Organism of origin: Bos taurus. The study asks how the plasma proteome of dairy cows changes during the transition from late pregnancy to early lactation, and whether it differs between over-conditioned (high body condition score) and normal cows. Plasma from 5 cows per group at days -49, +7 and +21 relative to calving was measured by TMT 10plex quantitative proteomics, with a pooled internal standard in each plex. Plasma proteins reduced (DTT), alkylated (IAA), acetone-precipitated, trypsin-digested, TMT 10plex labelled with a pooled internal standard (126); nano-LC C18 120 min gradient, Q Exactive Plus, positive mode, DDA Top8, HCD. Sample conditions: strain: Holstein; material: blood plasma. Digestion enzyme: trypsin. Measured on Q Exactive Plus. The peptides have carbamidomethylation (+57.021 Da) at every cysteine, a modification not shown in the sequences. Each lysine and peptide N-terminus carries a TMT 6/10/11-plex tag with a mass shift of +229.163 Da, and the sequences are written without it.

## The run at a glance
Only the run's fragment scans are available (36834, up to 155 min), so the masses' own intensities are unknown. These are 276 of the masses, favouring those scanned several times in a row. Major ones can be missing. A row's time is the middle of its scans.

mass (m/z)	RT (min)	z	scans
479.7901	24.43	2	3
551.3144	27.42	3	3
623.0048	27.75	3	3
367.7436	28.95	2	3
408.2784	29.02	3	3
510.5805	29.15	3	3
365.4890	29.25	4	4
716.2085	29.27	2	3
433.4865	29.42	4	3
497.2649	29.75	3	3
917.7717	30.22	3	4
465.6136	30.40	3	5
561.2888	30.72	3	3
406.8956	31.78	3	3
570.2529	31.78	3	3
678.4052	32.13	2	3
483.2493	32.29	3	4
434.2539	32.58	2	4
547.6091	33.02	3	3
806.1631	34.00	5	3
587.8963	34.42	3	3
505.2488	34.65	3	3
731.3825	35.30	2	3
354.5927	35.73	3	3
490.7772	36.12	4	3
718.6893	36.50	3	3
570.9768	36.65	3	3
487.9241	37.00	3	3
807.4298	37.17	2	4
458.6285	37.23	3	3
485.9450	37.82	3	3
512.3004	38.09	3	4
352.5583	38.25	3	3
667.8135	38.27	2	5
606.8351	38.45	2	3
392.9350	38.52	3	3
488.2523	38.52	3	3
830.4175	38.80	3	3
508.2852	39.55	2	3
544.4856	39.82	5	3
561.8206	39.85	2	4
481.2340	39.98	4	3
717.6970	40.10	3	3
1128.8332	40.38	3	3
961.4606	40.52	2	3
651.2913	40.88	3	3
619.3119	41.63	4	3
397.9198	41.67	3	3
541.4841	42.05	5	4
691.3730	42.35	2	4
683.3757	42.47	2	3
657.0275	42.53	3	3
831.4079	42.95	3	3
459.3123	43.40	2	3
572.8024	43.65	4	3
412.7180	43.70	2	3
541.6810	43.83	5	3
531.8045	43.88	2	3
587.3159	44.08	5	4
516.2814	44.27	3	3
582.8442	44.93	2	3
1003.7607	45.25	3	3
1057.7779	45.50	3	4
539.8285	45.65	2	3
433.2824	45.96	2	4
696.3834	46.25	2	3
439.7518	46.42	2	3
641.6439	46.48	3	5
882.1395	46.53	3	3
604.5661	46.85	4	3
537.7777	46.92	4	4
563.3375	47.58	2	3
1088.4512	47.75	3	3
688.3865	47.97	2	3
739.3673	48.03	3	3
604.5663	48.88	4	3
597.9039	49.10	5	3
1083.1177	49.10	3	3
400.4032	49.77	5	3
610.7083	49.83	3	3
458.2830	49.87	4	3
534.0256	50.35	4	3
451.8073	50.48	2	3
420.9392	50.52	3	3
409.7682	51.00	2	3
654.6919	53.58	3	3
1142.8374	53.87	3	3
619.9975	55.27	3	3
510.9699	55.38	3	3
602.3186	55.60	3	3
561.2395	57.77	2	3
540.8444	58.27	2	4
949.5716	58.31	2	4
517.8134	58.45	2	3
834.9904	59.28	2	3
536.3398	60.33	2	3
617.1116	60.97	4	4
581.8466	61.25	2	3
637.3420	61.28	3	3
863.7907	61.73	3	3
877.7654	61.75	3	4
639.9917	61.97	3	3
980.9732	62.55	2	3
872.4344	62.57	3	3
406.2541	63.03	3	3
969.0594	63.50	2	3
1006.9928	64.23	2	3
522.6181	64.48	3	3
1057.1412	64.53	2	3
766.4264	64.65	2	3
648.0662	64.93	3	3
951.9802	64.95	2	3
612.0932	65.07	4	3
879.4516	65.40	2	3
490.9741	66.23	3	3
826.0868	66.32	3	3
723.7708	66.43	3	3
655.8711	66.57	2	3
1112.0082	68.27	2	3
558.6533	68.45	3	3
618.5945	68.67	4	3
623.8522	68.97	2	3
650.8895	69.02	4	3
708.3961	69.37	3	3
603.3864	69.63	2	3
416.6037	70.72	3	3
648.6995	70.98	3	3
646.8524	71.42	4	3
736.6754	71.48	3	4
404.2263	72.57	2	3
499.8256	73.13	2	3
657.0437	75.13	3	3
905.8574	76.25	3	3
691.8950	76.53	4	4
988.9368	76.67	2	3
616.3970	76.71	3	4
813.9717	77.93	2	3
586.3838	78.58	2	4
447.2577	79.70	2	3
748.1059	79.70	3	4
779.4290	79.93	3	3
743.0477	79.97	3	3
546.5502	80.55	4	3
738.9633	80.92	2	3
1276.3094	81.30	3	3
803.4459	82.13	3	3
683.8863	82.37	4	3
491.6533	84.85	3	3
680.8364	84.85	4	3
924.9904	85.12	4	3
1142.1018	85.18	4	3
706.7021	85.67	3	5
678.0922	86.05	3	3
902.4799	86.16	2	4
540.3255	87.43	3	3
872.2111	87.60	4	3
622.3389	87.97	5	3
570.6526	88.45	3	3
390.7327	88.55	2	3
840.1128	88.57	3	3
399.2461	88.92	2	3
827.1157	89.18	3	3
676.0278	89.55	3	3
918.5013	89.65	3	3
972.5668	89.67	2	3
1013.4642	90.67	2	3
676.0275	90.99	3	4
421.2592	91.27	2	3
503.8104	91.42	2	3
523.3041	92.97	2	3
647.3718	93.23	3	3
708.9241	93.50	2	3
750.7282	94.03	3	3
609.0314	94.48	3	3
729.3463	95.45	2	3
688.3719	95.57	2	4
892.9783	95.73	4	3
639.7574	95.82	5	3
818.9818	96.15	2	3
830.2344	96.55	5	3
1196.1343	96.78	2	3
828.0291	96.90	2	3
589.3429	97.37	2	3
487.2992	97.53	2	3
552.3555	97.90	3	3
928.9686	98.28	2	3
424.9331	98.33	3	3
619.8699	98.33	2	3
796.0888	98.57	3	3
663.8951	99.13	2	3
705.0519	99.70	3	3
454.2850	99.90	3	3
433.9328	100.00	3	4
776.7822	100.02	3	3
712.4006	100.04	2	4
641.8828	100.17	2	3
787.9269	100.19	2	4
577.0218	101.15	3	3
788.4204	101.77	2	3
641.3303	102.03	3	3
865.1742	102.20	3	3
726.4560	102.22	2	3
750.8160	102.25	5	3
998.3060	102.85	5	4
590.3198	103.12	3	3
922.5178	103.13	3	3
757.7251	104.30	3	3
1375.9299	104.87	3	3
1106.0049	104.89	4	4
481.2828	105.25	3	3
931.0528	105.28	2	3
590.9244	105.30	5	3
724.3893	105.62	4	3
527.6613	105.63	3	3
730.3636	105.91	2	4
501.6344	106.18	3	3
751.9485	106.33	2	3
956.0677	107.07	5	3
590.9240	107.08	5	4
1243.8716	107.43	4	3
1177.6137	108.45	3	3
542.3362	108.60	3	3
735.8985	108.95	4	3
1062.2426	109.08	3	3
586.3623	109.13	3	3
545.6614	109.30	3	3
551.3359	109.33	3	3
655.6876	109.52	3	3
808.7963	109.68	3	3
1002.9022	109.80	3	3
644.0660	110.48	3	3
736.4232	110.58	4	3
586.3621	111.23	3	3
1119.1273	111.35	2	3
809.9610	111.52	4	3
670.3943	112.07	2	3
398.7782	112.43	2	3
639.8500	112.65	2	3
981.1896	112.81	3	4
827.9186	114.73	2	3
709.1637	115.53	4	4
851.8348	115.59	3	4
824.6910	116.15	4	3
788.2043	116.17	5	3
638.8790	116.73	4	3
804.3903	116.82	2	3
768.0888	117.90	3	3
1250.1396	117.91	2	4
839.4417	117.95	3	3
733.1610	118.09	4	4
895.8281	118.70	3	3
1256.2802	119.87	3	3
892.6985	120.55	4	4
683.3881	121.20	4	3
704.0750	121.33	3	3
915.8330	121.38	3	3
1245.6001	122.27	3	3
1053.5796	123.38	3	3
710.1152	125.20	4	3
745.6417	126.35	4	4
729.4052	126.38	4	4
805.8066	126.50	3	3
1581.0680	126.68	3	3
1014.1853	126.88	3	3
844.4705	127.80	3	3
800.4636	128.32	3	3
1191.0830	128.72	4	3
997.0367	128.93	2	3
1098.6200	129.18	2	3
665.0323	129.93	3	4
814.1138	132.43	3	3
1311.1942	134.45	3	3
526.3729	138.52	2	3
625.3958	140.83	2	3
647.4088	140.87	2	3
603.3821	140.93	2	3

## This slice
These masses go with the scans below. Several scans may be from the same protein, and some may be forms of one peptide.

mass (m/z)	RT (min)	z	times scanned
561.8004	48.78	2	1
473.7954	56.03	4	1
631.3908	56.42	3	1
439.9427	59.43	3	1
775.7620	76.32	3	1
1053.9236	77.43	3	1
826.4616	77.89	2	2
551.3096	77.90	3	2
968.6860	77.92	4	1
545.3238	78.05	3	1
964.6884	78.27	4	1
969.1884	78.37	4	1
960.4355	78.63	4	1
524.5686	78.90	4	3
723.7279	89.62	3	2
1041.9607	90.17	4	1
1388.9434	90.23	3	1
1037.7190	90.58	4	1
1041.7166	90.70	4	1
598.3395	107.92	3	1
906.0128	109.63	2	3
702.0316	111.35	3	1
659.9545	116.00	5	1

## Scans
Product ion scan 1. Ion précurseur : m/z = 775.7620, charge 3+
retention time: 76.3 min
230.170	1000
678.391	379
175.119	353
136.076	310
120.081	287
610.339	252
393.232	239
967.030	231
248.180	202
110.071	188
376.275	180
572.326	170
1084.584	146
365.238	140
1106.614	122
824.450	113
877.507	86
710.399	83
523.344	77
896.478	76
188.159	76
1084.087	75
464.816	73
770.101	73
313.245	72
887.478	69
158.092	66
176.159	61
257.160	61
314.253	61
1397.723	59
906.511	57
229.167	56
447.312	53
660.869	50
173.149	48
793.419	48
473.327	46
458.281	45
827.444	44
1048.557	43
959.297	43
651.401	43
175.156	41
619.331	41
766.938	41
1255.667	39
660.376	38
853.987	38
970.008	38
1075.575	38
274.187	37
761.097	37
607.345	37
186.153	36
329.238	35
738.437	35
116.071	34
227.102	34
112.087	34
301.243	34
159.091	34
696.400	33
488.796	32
Fragment matches:
imm R-NH3	112.087
imm F	120.081
imm Y	136.076
y1-NH3	158.092
y1	175.119
internal-PE	227.102
intact tag	230.170
y2-NH3	257.160
y2	274.187
a1	365.238
b1	393.232
b4(2+)	488.796
b6(2+)	610.339
b3	619.331
y6-H2O	660.376
b7(2+)	660.869
y6	678.391
b8(2+)	710.399
b9(2+)	766.938
y7	793.419
b10(2+)	824.450
internal-PEKQD	827.444
y13(2+)	853.987
b12-H2O(2+)	887.478
b12(2+)	896.478
y8	906.511
y15(2+)	967.030
b13(2+)	970.008
y10	1106.614
Potential peptides:
- YPEKQDTVIDGSFIVR: tentative, 45%
- YPEKQDTVLDGSFIVR: tentative, 45%

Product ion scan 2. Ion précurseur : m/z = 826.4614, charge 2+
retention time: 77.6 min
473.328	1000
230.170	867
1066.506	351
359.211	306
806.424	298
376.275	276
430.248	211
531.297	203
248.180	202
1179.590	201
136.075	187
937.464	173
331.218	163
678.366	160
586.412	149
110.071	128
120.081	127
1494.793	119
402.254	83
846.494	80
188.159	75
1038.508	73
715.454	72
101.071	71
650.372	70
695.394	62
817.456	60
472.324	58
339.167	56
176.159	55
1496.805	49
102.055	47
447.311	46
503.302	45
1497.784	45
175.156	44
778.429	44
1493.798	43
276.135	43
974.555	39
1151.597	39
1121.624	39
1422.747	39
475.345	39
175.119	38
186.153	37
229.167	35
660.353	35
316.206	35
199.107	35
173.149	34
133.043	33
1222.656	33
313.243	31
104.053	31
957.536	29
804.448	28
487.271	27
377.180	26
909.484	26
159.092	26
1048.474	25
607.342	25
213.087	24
Fragment matches:
imm Q	101.071
imm E	102.055
imm M	104.053
imm F	120.081
intact tag	230.170
internal-FQ	276.135
a1	331.218
b1	359.211
y1	376.275
internal-TFQ	377.180
a2	402.254
b2	430.248
y2	473.328
a3	503.302
b3	531.297
y3	586.412
a4	650.372
b4-H2O	660.353
b4	678.366
y4	715.454
a5	778.429
b5	806.424
parent-H2O(2+)	817.456
y5	846.494
b6	937.464
y6	974.555
a7	1038.508
b7	1066.506
y7	1121.624
a8	1151.597
b8	1179.590
Potential peptides:
- EATFQMELPK: confident, 99%

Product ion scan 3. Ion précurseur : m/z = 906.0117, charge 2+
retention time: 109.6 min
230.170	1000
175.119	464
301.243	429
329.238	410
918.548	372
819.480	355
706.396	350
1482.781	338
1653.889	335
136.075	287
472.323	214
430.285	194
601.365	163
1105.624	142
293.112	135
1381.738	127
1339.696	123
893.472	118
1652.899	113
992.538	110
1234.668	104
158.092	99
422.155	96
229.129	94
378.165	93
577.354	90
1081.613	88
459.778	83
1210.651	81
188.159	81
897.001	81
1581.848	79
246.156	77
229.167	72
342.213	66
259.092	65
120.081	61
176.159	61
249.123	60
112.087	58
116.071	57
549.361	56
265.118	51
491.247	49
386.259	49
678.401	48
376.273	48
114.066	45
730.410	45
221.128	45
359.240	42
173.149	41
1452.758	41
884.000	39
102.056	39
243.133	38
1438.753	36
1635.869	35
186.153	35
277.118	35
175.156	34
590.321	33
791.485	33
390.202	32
Fragment matches:
imm E	102.056
imm R-NH3	112.087
imm F	120.081
imm Y	136.075
y1-NH3	158.092
y1	175.119
internal-TF-CO	221.128
y2-NH3	229.129
intact tag	230.170
internal-EL	243.133
y2	246.156
internal-TF	249.123
internal-EE	259.092
internal-YE-CO	265.118
internal-FE	277.118
internal-YE	293.112
a1	301.243
b1	329.238
y3-NH3	342.213
y3	359.240
internal-TFE	378.165
internal-FEL	390.202
internal-YEE	422.155
b2	430.285
y4	472.323
internal-TFEL	491.247
a3	549.361
b3	577.354
y5	601.365
a4	678.401
b4	706.396
y6	730.410
a5	791.485
b5	819.480
y7	893.472
parent-H2O(2+)	897.001
b6	918.548
y8	992.538
b7	1081.613
y9	1105.624
b8	1210.651
y10	1234.668
b9	1339.696
y11	1381.738
y12	1482.781
Potential peptides:
- VTFELVYEELLAR: confident, 99%

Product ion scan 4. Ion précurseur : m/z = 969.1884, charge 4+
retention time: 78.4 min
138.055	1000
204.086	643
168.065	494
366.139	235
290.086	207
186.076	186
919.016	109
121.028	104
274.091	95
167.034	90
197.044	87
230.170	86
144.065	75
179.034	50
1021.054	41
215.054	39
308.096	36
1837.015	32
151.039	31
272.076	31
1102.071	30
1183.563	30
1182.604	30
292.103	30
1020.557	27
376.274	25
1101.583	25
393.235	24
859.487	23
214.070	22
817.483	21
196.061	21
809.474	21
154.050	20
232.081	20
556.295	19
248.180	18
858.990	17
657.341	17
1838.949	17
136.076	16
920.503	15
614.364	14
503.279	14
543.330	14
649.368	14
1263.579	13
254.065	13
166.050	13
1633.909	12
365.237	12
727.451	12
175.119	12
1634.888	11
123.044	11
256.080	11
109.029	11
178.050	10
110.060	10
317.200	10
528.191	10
Fragment matches:
HexNAc fragment oxonium	138.055
HexNAc fragment oxonium	144.065
HexNAc-2H2O oxonium	168.065
HexNAc-H2O oxonium	186.076
HexNAc oxonium	204.086
intact tag	230.170
HexHexNAc oxonium	366.139
y1	376.274
Hex2HexNAc oxonium	528.191
b3	543.330
b4	614.364
b5	727.451
Y0(2+)	817.483
Y1(2+)	919.016
Y2(2+)	1020.557
Y2(2+) isotope	1021.054
Y3(2+)	1101.583
Y4(2+)	1182.604
Y1	1837.015
Potential peptides:
- LAEALTTSQNK, glycosylated (about 2239 Da of glycan, composition uncertain), taking the precursor as the M+1 isotope peak: fairly confident, 90%

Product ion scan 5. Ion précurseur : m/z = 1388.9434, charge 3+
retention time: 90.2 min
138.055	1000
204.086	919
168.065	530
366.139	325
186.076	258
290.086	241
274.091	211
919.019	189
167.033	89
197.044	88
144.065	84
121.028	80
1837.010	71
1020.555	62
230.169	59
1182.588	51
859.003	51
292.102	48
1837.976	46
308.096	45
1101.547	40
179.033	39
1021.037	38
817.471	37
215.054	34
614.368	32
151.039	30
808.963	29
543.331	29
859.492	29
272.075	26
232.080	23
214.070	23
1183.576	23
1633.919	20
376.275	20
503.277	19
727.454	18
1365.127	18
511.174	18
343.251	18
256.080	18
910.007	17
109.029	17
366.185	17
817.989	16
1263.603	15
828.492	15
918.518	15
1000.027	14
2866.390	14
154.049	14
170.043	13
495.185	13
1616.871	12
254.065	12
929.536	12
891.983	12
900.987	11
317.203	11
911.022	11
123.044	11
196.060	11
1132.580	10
Fragment matches:
HexNAc fragment oxonium	138.055
HexNAc fragment oxonium	144.065
HexNAc-2H2O oxonium	168.065
HexNAc-H2O oxonium	186.076
HexNAc oxonium	204.086
intact tag	230.169
NeuAc-H2O oxonium	274.091
NeuAc oxonium	292.102
b1	343.251
HexHexNAc oxonium	366.139
y1	376.275
b3	543.331
b4	614.368
b5	727.454
Y0(2+)	817.471
b6	828.492
Y1(2+)	919.019
b7	929.536
Y2(2+)	1020.555
Y1	1837.010
Potential peptides:
- LAEALTTSQNK with an N-glycan of about 2530 Da, composition not settled, taking the precursor as the M+1 isotope peak: fairly confident, 90%

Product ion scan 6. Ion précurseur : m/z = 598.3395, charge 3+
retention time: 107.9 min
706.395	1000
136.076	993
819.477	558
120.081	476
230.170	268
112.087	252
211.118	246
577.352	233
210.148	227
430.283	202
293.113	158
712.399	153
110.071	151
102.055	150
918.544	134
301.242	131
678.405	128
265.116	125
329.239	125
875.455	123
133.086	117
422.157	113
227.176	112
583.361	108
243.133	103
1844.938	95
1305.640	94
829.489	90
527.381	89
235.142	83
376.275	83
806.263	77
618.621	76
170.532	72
Compared with scan 3, this peptide measures about 18.01 Da lighter. Recurring here: that scan's b1, b2, b3, b4, b5 and b6. Moved by the same mass: that scan's y5 to 583.361, y6 to 712.399, y7 to 875.455.
Fragment matches:
imm E	102.055
imm R-NH3	112.087
imm F	120.081
imm Y	136.076
internal-LL	227.176
intact tag	230.170
internal-EL	243.133
internal-YE-CO	265.116
internal-YE	293.113
a1	301.242
b1	329.239
b2	430.283
b3	577.352
y5	583.361
b4	706.395
y6	712.399
b5	819.477
y7	875.455
b6	918.544
Potential peptides:
- VTFELVYEE(-h2o)LLAR: tentative, 55%
- VTFELVYE(-h2o)ELLAR: doubtful, 15%

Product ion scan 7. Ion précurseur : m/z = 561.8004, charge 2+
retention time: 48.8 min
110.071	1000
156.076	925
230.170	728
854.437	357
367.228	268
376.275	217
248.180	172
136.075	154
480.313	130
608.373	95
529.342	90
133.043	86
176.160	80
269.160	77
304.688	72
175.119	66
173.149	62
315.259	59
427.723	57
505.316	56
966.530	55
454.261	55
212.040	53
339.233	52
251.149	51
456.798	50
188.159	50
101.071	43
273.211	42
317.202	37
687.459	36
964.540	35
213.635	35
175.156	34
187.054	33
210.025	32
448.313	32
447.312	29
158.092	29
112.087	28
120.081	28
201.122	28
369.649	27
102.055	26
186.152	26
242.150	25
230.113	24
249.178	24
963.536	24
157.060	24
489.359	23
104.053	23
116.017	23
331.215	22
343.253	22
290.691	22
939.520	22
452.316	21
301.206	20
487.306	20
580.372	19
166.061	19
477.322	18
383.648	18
Fragment matches:
imm Q	101.071
imm M	104.053
imm H	110.071
y1	156.076
intact tag	230.170
internal-LQ	242.150
y2-H2O	251.149
y2	269.160
a1	339.233
b1	367.228
b5(2+)	427.723
a2	452.316
b2	480.313
a3	580.372
b3	608.373
b5	854.437
Potential peptides:
- HLQMDIH: fairly confident, 90%

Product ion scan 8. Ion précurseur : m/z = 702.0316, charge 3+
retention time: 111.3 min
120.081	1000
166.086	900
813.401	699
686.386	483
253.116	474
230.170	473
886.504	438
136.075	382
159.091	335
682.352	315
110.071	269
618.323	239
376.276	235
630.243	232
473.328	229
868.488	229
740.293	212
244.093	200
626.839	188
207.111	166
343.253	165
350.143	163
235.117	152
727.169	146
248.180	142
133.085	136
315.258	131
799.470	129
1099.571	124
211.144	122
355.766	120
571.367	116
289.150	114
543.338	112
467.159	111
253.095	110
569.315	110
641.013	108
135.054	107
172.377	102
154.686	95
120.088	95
Fragment matches:
imm H	110.071
imm F	120.081
y1	166.086
intact tag	230.170
internal-PH	235.117
internal-DQ	244.093
y2	253.116
a1	315.258
b1	343.253
internal-PHD	350.143
b3	571.367
b9(2+)	618.323
b10(2+)	682.352
b4	686.386
internal-PHDQFD	740.293
b5	799.470
b12(2+)	813.401
b6-H2O	868.488
b6	886.504
Potential peptides:
- ILDDLSPHDQFDLISF: confident, 99%

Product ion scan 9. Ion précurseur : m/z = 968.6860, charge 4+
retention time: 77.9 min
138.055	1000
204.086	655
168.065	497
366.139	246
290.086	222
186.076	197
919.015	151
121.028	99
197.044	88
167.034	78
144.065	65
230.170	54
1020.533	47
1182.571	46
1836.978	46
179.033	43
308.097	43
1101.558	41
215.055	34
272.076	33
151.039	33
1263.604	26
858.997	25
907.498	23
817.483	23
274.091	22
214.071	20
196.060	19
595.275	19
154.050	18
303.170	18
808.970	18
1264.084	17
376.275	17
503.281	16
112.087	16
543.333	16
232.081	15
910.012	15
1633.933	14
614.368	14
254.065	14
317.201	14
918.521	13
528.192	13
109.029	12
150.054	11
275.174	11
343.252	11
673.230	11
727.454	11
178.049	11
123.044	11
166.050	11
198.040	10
Fragment matches:
HexNAc fragment oxonium	138.055
HexNAc fragment oxonium	144.065
HexNAc-2H2O oxonium	168.065
HexNAc-H2O oxonium	186.076
HexNAc oxonium	204.086
intact tag	230.170
NeuGc-H2O oxonium	290.086
NeuGc oxonium	308.097
b1	343.252
HexHexNAc oxonium	366.139
y1	376.275
Hex2HexNAc oxonium	528.192
b3	543.333
b4	614.368
b5	727.454
Y0(2+)	817.483
y6	907.498
Y1(2+)	919.015
Y0	1633.933
Potential peptides:
- LAEALTTSQN(HexNAc4Hex5NeuGc2)K picked at isotope +1: fairly confident, 90%

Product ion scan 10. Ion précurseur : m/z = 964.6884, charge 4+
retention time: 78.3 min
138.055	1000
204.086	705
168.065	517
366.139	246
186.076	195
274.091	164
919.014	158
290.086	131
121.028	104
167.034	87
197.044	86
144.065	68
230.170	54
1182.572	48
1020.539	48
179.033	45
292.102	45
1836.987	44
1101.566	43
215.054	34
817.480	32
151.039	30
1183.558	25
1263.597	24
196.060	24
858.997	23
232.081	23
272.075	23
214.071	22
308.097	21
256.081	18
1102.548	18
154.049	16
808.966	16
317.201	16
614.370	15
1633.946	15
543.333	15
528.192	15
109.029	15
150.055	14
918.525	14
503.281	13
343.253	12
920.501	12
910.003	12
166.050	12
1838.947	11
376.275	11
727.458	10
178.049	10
Fragment matches:
HexNAc fragment oxonium	138.055
HexNAc fragment oxonium	144.065
HexNAc-2H2O oxonium	168.065
HexNAc-H2O oxonium	186.076
HexNAc oxonium	204.086
intact tag	230.170
NeuAc-H2O oxonium	274.091
NeuGc-H2O oxonium	290.086
NeuAc oxonium	292.102
NeuGc oxonium	308.097
b1	343.253
HexHexNAc oxonium	366.139
y1	376.275
Hex2HexNAc oxonium	528.192
b3	543.333
b4	614.370
b5	727.458
Y0(2+)	817.480
Y1(2+)	919.014
Y0	1633.946
Potential peptides:
- LAEALTTSQN(HexNAc4Hex5NeuAc1NeuGc1)K picked at isotope +1: fairly confident, 90%

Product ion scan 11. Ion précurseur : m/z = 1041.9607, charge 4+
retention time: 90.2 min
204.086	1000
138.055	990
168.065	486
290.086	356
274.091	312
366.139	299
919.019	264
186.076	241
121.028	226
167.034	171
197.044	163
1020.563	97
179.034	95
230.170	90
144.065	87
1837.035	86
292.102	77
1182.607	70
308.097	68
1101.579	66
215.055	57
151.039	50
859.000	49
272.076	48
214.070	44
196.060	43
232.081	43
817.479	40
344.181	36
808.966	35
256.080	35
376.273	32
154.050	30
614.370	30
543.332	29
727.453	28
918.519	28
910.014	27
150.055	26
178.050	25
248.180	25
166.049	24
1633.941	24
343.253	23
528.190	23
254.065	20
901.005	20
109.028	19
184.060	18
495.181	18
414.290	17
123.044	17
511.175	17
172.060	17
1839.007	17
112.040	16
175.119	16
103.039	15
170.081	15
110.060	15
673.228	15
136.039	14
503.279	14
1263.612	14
Fragment matches:
HexNAc fragment oxonium	138.055
HexNAc fragment oxonium	144.065
HexNAc-2H2O oxonium	168.065
HexNAc-H2O oxonium	186.076
HexNAc oxonium	204.086
intact tag	230.170
NeuAc-H2O oxonium	274.091
NeuAc oxonium	292.102
b1	343.253
HexHexNAc oxonium	366.139
y1	376.273
b2	414.290
Hex2HexNAc oxonium	528.190
b3	543.332
b4	614.370
b5	727.453
Y0(2+)	817.479
Y1(2+)	919.019
Y2(2+)	1020.563
Y3(2+)	1101.579
Y4(2+)	1182.607
Y0	1633.941
Y1	1837.035
Potential peptides:
- LAEALTTSQNK plus an N-glycan near 2530 Da; its composition is open, taking the precursor as the M+1 isotope peak: fairly confident, 90%

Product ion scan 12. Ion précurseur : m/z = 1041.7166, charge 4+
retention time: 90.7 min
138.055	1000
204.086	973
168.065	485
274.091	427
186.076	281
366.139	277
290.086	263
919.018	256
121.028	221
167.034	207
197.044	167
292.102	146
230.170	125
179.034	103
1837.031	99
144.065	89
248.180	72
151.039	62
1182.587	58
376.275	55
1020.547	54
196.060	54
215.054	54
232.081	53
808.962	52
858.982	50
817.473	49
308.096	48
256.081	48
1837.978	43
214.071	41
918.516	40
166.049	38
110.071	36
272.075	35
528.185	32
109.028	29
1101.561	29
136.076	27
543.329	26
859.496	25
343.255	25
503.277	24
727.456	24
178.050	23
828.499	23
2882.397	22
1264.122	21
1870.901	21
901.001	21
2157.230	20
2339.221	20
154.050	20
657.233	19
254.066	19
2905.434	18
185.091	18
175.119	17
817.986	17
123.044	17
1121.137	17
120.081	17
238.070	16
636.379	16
Fragment matches:
HexNAc fragment oxonium	138.055
HexNAc fragment oxonium	144.065
HexNAc-2H2O oxonium	168.065
HexNAc-H2O oxonium	186.076
HexNAc oxonium	204.086
intact tag	230.170
NeuAc-H2O oxonium	274.091
NeuGc-H2O oxonium	290.086
NeuAc oxonium	292.102
NeuGc oxonium	308.096
b1	343.255
HexHexNAc oxonium	366.139
y1	376.275
Hex2HexNAc oxonium	528.185
b3	543.329
HexHexNAcNeuAc oxonium	657.233
b5	727.456
Y0(2+)	817.473
b6	828.499
Y1(2+)	919.018
Y2(2+)	1020.547
Y1	1837.031
Potential peptides:
- LAEALTTSQN(HexNAc4Hex5NeuAc1NeuGc2)K picked at isotope +2: fairly confident, 90%

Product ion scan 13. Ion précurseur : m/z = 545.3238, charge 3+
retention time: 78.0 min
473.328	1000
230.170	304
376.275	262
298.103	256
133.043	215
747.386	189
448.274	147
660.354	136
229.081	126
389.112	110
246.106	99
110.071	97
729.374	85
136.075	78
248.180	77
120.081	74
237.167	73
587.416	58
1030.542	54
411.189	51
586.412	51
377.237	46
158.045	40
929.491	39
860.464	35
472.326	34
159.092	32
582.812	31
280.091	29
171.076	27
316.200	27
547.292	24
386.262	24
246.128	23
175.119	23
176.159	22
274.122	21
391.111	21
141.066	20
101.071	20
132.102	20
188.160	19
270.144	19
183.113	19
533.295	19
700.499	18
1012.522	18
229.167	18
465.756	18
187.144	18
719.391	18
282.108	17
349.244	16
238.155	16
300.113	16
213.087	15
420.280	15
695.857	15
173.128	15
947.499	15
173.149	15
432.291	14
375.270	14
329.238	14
Fragment matches:
imm F	120.081
internal-PD	213.087
intact tag	230.170
y2(2+)	237.167
a1	349.244
y1	376.275
b1	377.237
a2	420.280
b2	448.274
y2	473.328
y3	586.412
b4	660.354
a5	719.391
b5-H2O	729.374
b5	747.386
b6	860.464
b7-H2O	929.491
b7	947.499
b8-H2O	1030.542
Potential peptides:
- FAPDSLSTIPK: confident, 99%

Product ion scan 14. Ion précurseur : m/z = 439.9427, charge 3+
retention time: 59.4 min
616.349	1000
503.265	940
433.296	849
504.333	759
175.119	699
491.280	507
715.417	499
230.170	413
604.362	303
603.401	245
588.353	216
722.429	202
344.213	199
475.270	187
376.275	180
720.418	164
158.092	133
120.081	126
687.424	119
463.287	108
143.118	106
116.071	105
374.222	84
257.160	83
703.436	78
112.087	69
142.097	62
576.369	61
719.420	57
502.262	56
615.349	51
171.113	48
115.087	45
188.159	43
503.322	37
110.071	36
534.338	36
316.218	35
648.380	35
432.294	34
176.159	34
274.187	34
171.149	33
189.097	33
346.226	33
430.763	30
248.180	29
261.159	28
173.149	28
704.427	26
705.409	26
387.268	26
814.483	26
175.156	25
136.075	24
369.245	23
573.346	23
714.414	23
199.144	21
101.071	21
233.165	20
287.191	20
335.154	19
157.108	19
Fragment matches:
internal-VA-CO	143.118
internal-VA	171.113
internal-VV-CO	171.149
internal-VV	199.144
intact tag	230.170
b1	287.191
a2	346.226
b2	374.222
y1	376.275
y2	433.296
a3	475.270
b3	503.265
y3	504.333
a4	588.353
y4	603.401
b4	616.349
a5	687.424
b5	715.417
b6	814.483
Potential peptides:
- GSELVVAGK: tentative, 50%
- GSEIVVAGK: tentative, 50%

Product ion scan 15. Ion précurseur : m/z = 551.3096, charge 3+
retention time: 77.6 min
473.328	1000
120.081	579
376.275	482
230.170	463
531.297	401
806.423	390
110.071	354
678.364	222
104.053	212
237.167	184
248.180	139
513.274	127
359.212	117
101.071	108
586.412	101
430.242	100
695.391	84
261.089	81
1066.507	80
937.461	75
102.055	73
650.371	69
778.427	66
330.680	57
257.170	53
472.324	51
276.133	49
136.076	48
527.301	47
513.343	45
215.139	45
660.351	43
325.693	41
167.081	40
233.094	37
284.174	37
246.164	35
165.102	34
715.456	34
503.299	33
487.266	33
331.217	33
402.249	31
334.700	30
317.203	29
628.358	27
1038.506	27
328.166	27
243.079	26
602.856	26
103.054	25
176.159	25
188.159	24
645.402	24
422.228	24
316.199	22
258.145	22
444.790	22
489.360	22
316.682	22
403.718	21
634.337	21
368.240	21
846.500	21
Same neutral mass as scan 2, at another charge and at about the same time. Shared peaks include that scan's b5, b6, b7, y1, y2, y3, y4 and y5.
Fragment matches:
imm Q	101.071
imm E	102.055
imm M	104.053
imm F	120.081
intact tag	230.170
internal-ME-CO	233.094
y2(2+)	237.167
internal-ME-H2O	243.079
internal-ME	261.089
internal-FQ	276.133
a1	331.217
b1	359.212
y1	376.275
y2	473.328
a3	503.299
b3	531.297
y3	586.412
a4	650.371
b4-H2O	660.351
b4	678.364
y4	715.456
a5	778.427
b5	806.423
y5	846.500
b6	937.461
a7	1038.506
b7	1066.507
Potential peptides:
- EATFQMELPK: confident, 99%

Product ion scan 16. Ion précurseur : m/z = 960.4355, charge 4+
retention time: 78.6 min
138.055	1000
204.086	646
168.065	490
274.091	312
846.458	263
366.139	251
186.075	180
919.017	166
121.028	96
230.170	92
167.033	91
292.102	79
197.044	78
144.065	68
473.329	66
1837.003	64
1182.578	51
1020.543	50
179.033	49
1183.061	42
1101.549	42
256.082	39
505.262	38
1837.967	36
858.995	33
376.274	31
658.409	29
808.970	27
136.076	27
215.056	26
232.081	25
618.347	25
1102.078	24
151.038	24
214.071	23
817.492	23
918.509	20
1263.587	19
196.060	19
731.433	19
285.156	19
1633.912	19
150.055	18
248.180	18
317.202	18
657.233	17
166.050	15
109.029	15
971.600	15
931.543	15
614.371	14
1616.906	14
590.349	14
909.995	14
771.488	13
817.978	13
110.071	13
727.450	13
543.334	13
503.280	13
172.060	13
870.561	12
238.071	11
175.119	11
Fragment matches:
HexNAc fragment oxonium	138.055
HexNAc fragment oxonium	144.065
HexNAc-2H2O oxonium	168.065
HexNAc-H2O oxonium	186.075
HexNAc oxonium	204.086
intact tag	230.170
NeuAc-H2O oxonium	274.091
NeuAc oxonium	292.102
HexHexNAc oxonium	366.139
y1	376.274
b3	543.334
b4	614.371
HexHexNAcNeuAc oxonium	657.233
b5	727.450
Y0(2+)	817.492
Y1(2+)	919.017
Y2(2+)	1020.543
Y1	1837.003
Potential peptides:
- LAEALTTSQN(HexNAc4Hex5NeuAc2)K: fairly confident, 90%

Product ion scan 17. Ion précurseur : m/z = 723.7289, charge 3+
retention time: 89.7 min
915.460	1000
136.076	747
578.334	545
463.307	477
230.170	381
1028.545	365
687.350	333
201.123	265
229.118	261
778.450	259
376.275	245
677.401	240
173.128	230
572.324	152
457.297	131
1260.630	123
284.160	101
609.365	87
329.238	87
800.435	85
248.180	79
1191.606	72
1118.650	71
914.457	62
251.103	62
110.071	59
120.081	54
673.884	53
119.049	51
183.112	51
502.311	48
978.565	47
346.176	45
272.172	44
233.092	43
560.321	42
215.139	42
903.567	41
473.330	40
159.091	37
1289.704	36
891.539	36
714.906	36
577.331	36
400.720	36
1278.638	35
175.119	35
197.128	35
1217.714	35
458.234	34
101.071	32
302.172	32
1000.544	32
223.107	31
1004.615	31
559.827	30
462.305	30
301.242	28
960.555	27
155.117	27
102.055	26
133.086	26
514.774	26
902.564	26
Fragment matches:
imm Q	101.071
imm Y	136.076
internal-SL-CO	173.128
internal-SL-H2O	183.112
internal-LT-H2O	197.128
internal-SL	201.123
internal-LT	215.139
internal-YS-CO	223.107
internal-DI	229.118
intact tag	230.170
internal-YS-H2O	233.092
internal-YS	251.103
internal-SLT-H2O	284.160
a1	301.242
internal-SLT	302.172
b1	329.238
y1	376.275
b2	457.297
y2	463.307
y3-H2O	560.321
b3	572.324
y3	578.334
y4	677.401
b4	687.350
y5	778.450
b5	800.435
y6	891.539
b6	915.460
y7-H2O	960.555
y7	978.565
a7	1000.544
b7	1028.545
b8	1191.606
b9-H2O	1260.630
b9	1278.638
Potential peptides:
- VQN(deam)DIDIYSLTVDSK: confident, 99%

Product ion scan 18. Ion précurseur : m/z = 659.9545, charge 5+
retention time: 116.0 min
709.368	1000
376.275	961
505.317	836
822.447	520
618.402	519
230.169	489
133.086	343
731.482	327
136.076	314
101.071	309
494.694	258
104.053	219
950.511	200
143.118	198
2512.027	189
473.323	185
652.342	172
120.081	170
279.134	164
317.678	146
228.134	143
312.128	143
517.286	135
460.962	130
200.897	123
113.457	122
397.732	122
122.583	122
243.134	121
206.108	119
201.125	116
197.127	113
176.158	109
Fragment matches:
imm Q	101.071
imm M	104.053
imm Y	136.076
internal-NI	228.134
intact tag	230.169
internal-LE	243.134
y1	376.275
y2	505.317
y3	618.402
b4	652.342
b5	709.368
y4	731.482
b6	822.447
b7	950.511
Potential peptides:
- SYATGIQAQGGTNINDAMLMAVQLLEK: fairly confident, 90%

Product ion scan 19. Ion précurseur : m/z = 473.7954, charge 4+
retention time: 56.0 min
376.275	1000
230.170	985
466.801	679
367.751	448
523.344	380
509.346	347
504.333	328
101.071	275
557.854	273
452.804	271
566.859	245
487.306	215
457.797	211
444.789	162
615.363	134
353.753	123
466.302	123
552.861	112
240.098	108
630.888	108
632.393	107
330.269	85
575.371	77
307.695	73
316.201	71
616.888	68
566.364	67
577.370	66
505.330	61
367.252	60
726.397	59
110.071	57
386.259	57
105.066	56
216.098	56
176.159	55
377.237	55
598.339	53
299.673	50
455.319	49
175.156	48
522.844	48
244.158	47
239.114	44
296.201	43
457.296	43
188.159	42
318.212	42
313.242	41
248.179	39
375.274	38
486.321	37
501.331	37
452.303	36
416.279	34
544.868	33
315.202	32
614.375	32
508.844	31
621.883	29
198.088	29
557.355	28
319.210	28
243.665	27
Fragment matches:
imm Q	101.071
internal-SQ-H2O	198.088
internal-SQ	216.098
intact tag	230.170
y2-NH3(2+)	244.158
b2(2+)	367.751
y1	376.275
b1	377.237
b3(2+)	416.279
internal-KP	455.319
b4-H2O(2+)	457.797
b4(2+)	466.801
y2-H2O	486.321
y2-NH3	487.306
y2	504.333
b5(2+)	523.344
b6-H2O(2+)	557.854
b6(2+)	566.859
y3-NH3	615.363
b7-H2O(2+)	621.883
b7(2+)	630.888
y3	632.393
Potential peptides:
- FKPTLSQQQK: confident, 99%

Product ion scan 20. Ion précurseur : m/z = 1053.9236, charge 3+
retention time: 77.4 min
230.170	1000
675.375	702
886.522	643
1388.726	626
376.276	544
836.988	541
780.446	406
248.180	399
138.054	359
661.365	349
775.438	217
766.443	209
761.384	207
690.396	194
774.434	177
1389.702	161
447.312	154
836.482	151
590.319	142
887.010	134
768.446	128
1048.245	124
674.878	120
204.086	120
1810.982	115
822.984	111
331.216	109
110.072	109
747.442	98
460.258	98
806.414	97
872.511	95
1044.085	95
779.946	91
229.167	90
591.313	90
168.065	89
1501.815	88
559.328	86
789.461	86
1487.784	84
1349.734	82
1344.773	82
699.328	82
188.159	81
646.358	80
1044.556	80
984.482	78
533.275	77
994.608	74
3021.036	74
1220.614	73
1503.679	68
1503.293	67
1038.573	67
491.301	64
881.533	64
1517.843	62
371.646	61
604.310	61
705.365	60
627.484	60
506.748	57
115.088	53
Fragment matches:
intact tag	230.170
y1	376.276
y2	447.312
b3	533.275
y3-NH3	559.328
b4	604.310
b8(2+)	675.375
y4	690.396
b5	705.365
b10(2+)	780.446
y5	789.461
b6	806.414
b11(2+)	836.988
b12(2+)	886.522
parent-NH3(3+)	1048.245
y9	1220.614
b8	1349.734
y11	1388.726
y12	1487.784
y15	1810.982
Potential peptides:
- SSEATTWKPLLVPASTENVNEAK: confident, 99%

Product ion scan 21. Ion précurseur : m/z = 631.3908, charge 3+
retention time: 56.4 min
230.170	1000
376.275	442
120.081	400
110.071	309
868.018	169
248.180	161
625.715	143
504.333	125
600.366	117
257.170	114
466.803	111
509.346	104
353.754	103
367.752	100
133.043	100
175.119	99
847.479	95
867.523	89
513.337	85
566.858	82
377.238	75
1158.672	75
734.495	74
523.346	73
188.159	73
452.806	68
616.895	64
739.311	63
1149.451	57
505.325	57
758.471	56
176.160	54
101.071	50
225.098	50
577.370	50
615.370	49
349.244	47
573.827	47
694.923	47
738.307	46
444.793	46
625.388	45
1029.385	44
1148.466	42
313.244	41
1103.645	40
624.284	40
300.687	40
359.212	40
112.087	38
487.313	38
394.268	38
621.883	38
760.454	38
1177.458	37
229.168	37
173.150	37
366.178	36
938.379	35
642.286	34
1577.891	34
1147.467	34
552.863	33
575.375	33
The same neutral mass as scan 19, in a different charge state and at about the same time. Recurring here: scan 19's b1, b2(2+), b4(2+), b5(2+), b6(2+), y1 and y2.
Fragment matches:
imm Q	101.071
imm F	120.081
intact tag	230.170
a1	349.244
b2(2+)	367.752
y1	376.275
b1	377.238
b4(2+)	466.803
y2-NH3	487.313
y2	504.333
b5(2+)	523.346
b6(2+)	566.858
y3-NH3	615.370
b7-H2O(2+)	621.883
parent-H2O(3+)	625.388
parent-NH3(3+)	625.715
b8(2+)	694.923
b2	734.495
y9(2+)	758.471
y4	760.454
y5	847.479
y8	1158.672
Potential peptides:
- FKPTLSQQQK: confident, 99%

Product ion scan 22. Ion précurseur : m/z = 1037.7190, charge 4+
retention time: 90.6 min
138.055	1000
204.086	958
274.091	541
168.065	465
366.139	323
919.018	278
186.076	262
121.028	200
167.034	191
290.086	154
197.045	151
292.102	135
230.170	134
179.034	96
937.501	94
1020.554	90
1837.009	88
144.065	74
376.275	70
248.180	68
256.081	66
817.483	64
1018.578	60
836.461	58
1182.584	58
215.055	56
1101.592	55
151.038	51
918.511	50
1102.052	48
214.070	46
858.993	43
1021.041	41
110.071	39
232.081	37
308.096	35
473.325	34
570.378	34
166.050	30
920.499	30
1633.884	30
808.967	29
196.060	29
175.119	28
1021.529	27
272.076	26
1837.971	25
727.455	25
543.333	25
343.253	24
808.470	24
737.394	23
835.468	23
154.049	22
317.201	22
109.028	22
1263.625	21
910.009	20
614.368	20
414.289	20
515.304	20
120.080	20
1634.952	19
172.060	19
Fragment matches:
HexNAc fragment oxonium	138.055
HexNAc fragment oxonium	144.065
HexNAc-2H2O oxonium	168.065
HexNAc-H2O oxonium	186.076
HexNAc oxonium	204.086
intact tag	230.170
NeuAc-H2O oxonium	274.091
NeuAc oxonium	292.102
b1	343.253
HexHexNAc oxonium	366.139
y1	376.275
b2	414.289
b3	543.333
b4	614.368
b5	727.455
Y0(2+)	817.483
Y1(2+)	919.018
Y2(2+)	1020.554
Y3(2+)	1101.592
Y5(2+)	1263.625
Potential peptides:
- LAEALTTSQNK, glycosylated (about 2514 Da of glycan, composition uncertain): fairly confident, 90%

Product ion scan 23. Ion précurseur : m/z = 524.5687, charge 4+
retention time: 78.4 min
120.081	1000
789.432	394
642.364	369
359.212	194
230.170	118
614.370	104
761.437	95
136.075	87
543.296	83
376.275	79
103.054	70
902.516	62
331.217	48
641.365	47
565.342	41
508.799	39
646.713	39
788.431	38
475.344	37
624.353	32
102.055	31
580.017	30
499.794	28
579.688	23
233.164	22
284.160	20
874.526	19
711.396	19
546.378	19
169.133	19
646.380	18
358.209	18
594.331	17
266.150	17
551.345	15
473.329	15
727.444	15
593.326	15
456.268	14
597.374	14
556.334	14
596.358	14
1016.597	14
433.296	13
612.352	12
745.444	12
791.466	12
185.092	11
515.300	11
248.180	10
Fragment matches:
imm E	102.055
intact tag	230.170
y1	376.275
y8(3+)	456.268
b4-H2O	596.358
b4	614.370
b5	727.444
Potential peptides:
- LAEALTTSQN(deam)KTK picked at isotope +2: doubtful, 20%
- LAEALTTSQ(deam)NKTK picked at isotope +2: doubtful, 10%
- LAEALTTSQNKTK picked at isotope +3: doubtful, 5%

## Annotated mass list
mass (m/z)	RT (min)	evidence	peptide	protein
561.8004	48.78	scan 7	HLQMDIH	ITIH4
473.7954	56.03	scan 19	FKPTLSQQQK	ITIH4
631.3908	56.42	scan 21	FKPTLSQQQK	ITIH4
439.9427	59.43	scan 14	GSELVVAGK (I or L uncertain)	ITIH4
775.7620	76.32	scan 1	YPEKQDTVIDGSFIVR (I or L uncertain)	ITIH4
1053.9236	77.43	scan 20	SSEATTWKPLLVPASTENVNEAK	ITIH4
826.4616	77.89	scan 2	EATFQMELPK	ITIH4
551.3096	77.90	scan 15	EATFQMELPK	ITIH4
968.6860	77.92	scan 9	LAEALTTSQN(HexNAc4Hex5NeuGc2)K picked at isotope +1	ITIH4
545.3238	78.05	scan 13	FAPDSLSTIPK	ITIH4
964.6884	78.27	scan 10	LAEALTTSQN(HexNAc4Hex5NeuAc1NeuGc1)K picked at isotope +1	ITIH4
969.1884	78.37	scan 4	LAEALTTSQNK plus an N-glycan near 2239 Da; its composition is open, taking the precursor as the M+1 isotope peak	ITIH4
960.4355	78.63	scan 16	LAEALTTSQN(HexNAc4Hex5NeuAc2)K	ITIH4
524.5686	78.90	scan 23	LAEALTTSQN(deam)KTK picked at isotope +2 (only a guess)	ITIH4, if the peptide is right
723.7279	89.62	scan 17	VQN(deam)DIDIYSLTVDSK	ITIH4
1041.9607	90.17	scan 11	LAEALTTSQNK, glycosylated (about 2530 Da of glycan, composition uncertain), taking the precursor as the M+1 isotope peak	ITIH4
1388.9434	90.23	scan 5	LAEALTTSQNK carrying about 2530 Da of N-glycan of unsettled composition, taking the precursor as the M+1 isotope peak	ITIH4
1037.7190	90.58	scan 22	LAEALTTSQNK carrying about 2514 Da of N-glycan of unsettled composition	ITIH4
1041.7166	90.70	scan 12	LAEALTTSQN(HexNAc4Hex5NeuAc1NeuGc2)K picked at isotope +2	ITIH4
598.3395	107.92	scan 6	VTFELVYEE(-h2o)LLAR (uncertain)	ITIH4, if the peptide is right
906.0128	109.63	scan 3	VTFELVYEELLAR	ITIH4
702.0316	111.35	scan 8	ILDDLSPHDQFDLISF	ITIH4
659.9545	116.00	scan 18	SYATGIQAQGGTNINDAMLMAVQLLEK	ITIH4

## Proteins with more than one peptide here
- Scans 1, 2, 3, 4, 5, 7, 8, 9, 10, 11, 12, 13, 14, 15, 16, 17, 18, 19, 20, 21 and 22: 12 peptides of Inter-alpha-trypsin inhibitor heavy chain H4 (ITIH4, Q3T052). These scans cover residues 30-44, 67-76, 141-153, 172-178, 199-209, 216-241, 264-274, 301-366 and 489-497 of its 916 residues. Scans 6 and 23 may belong here too.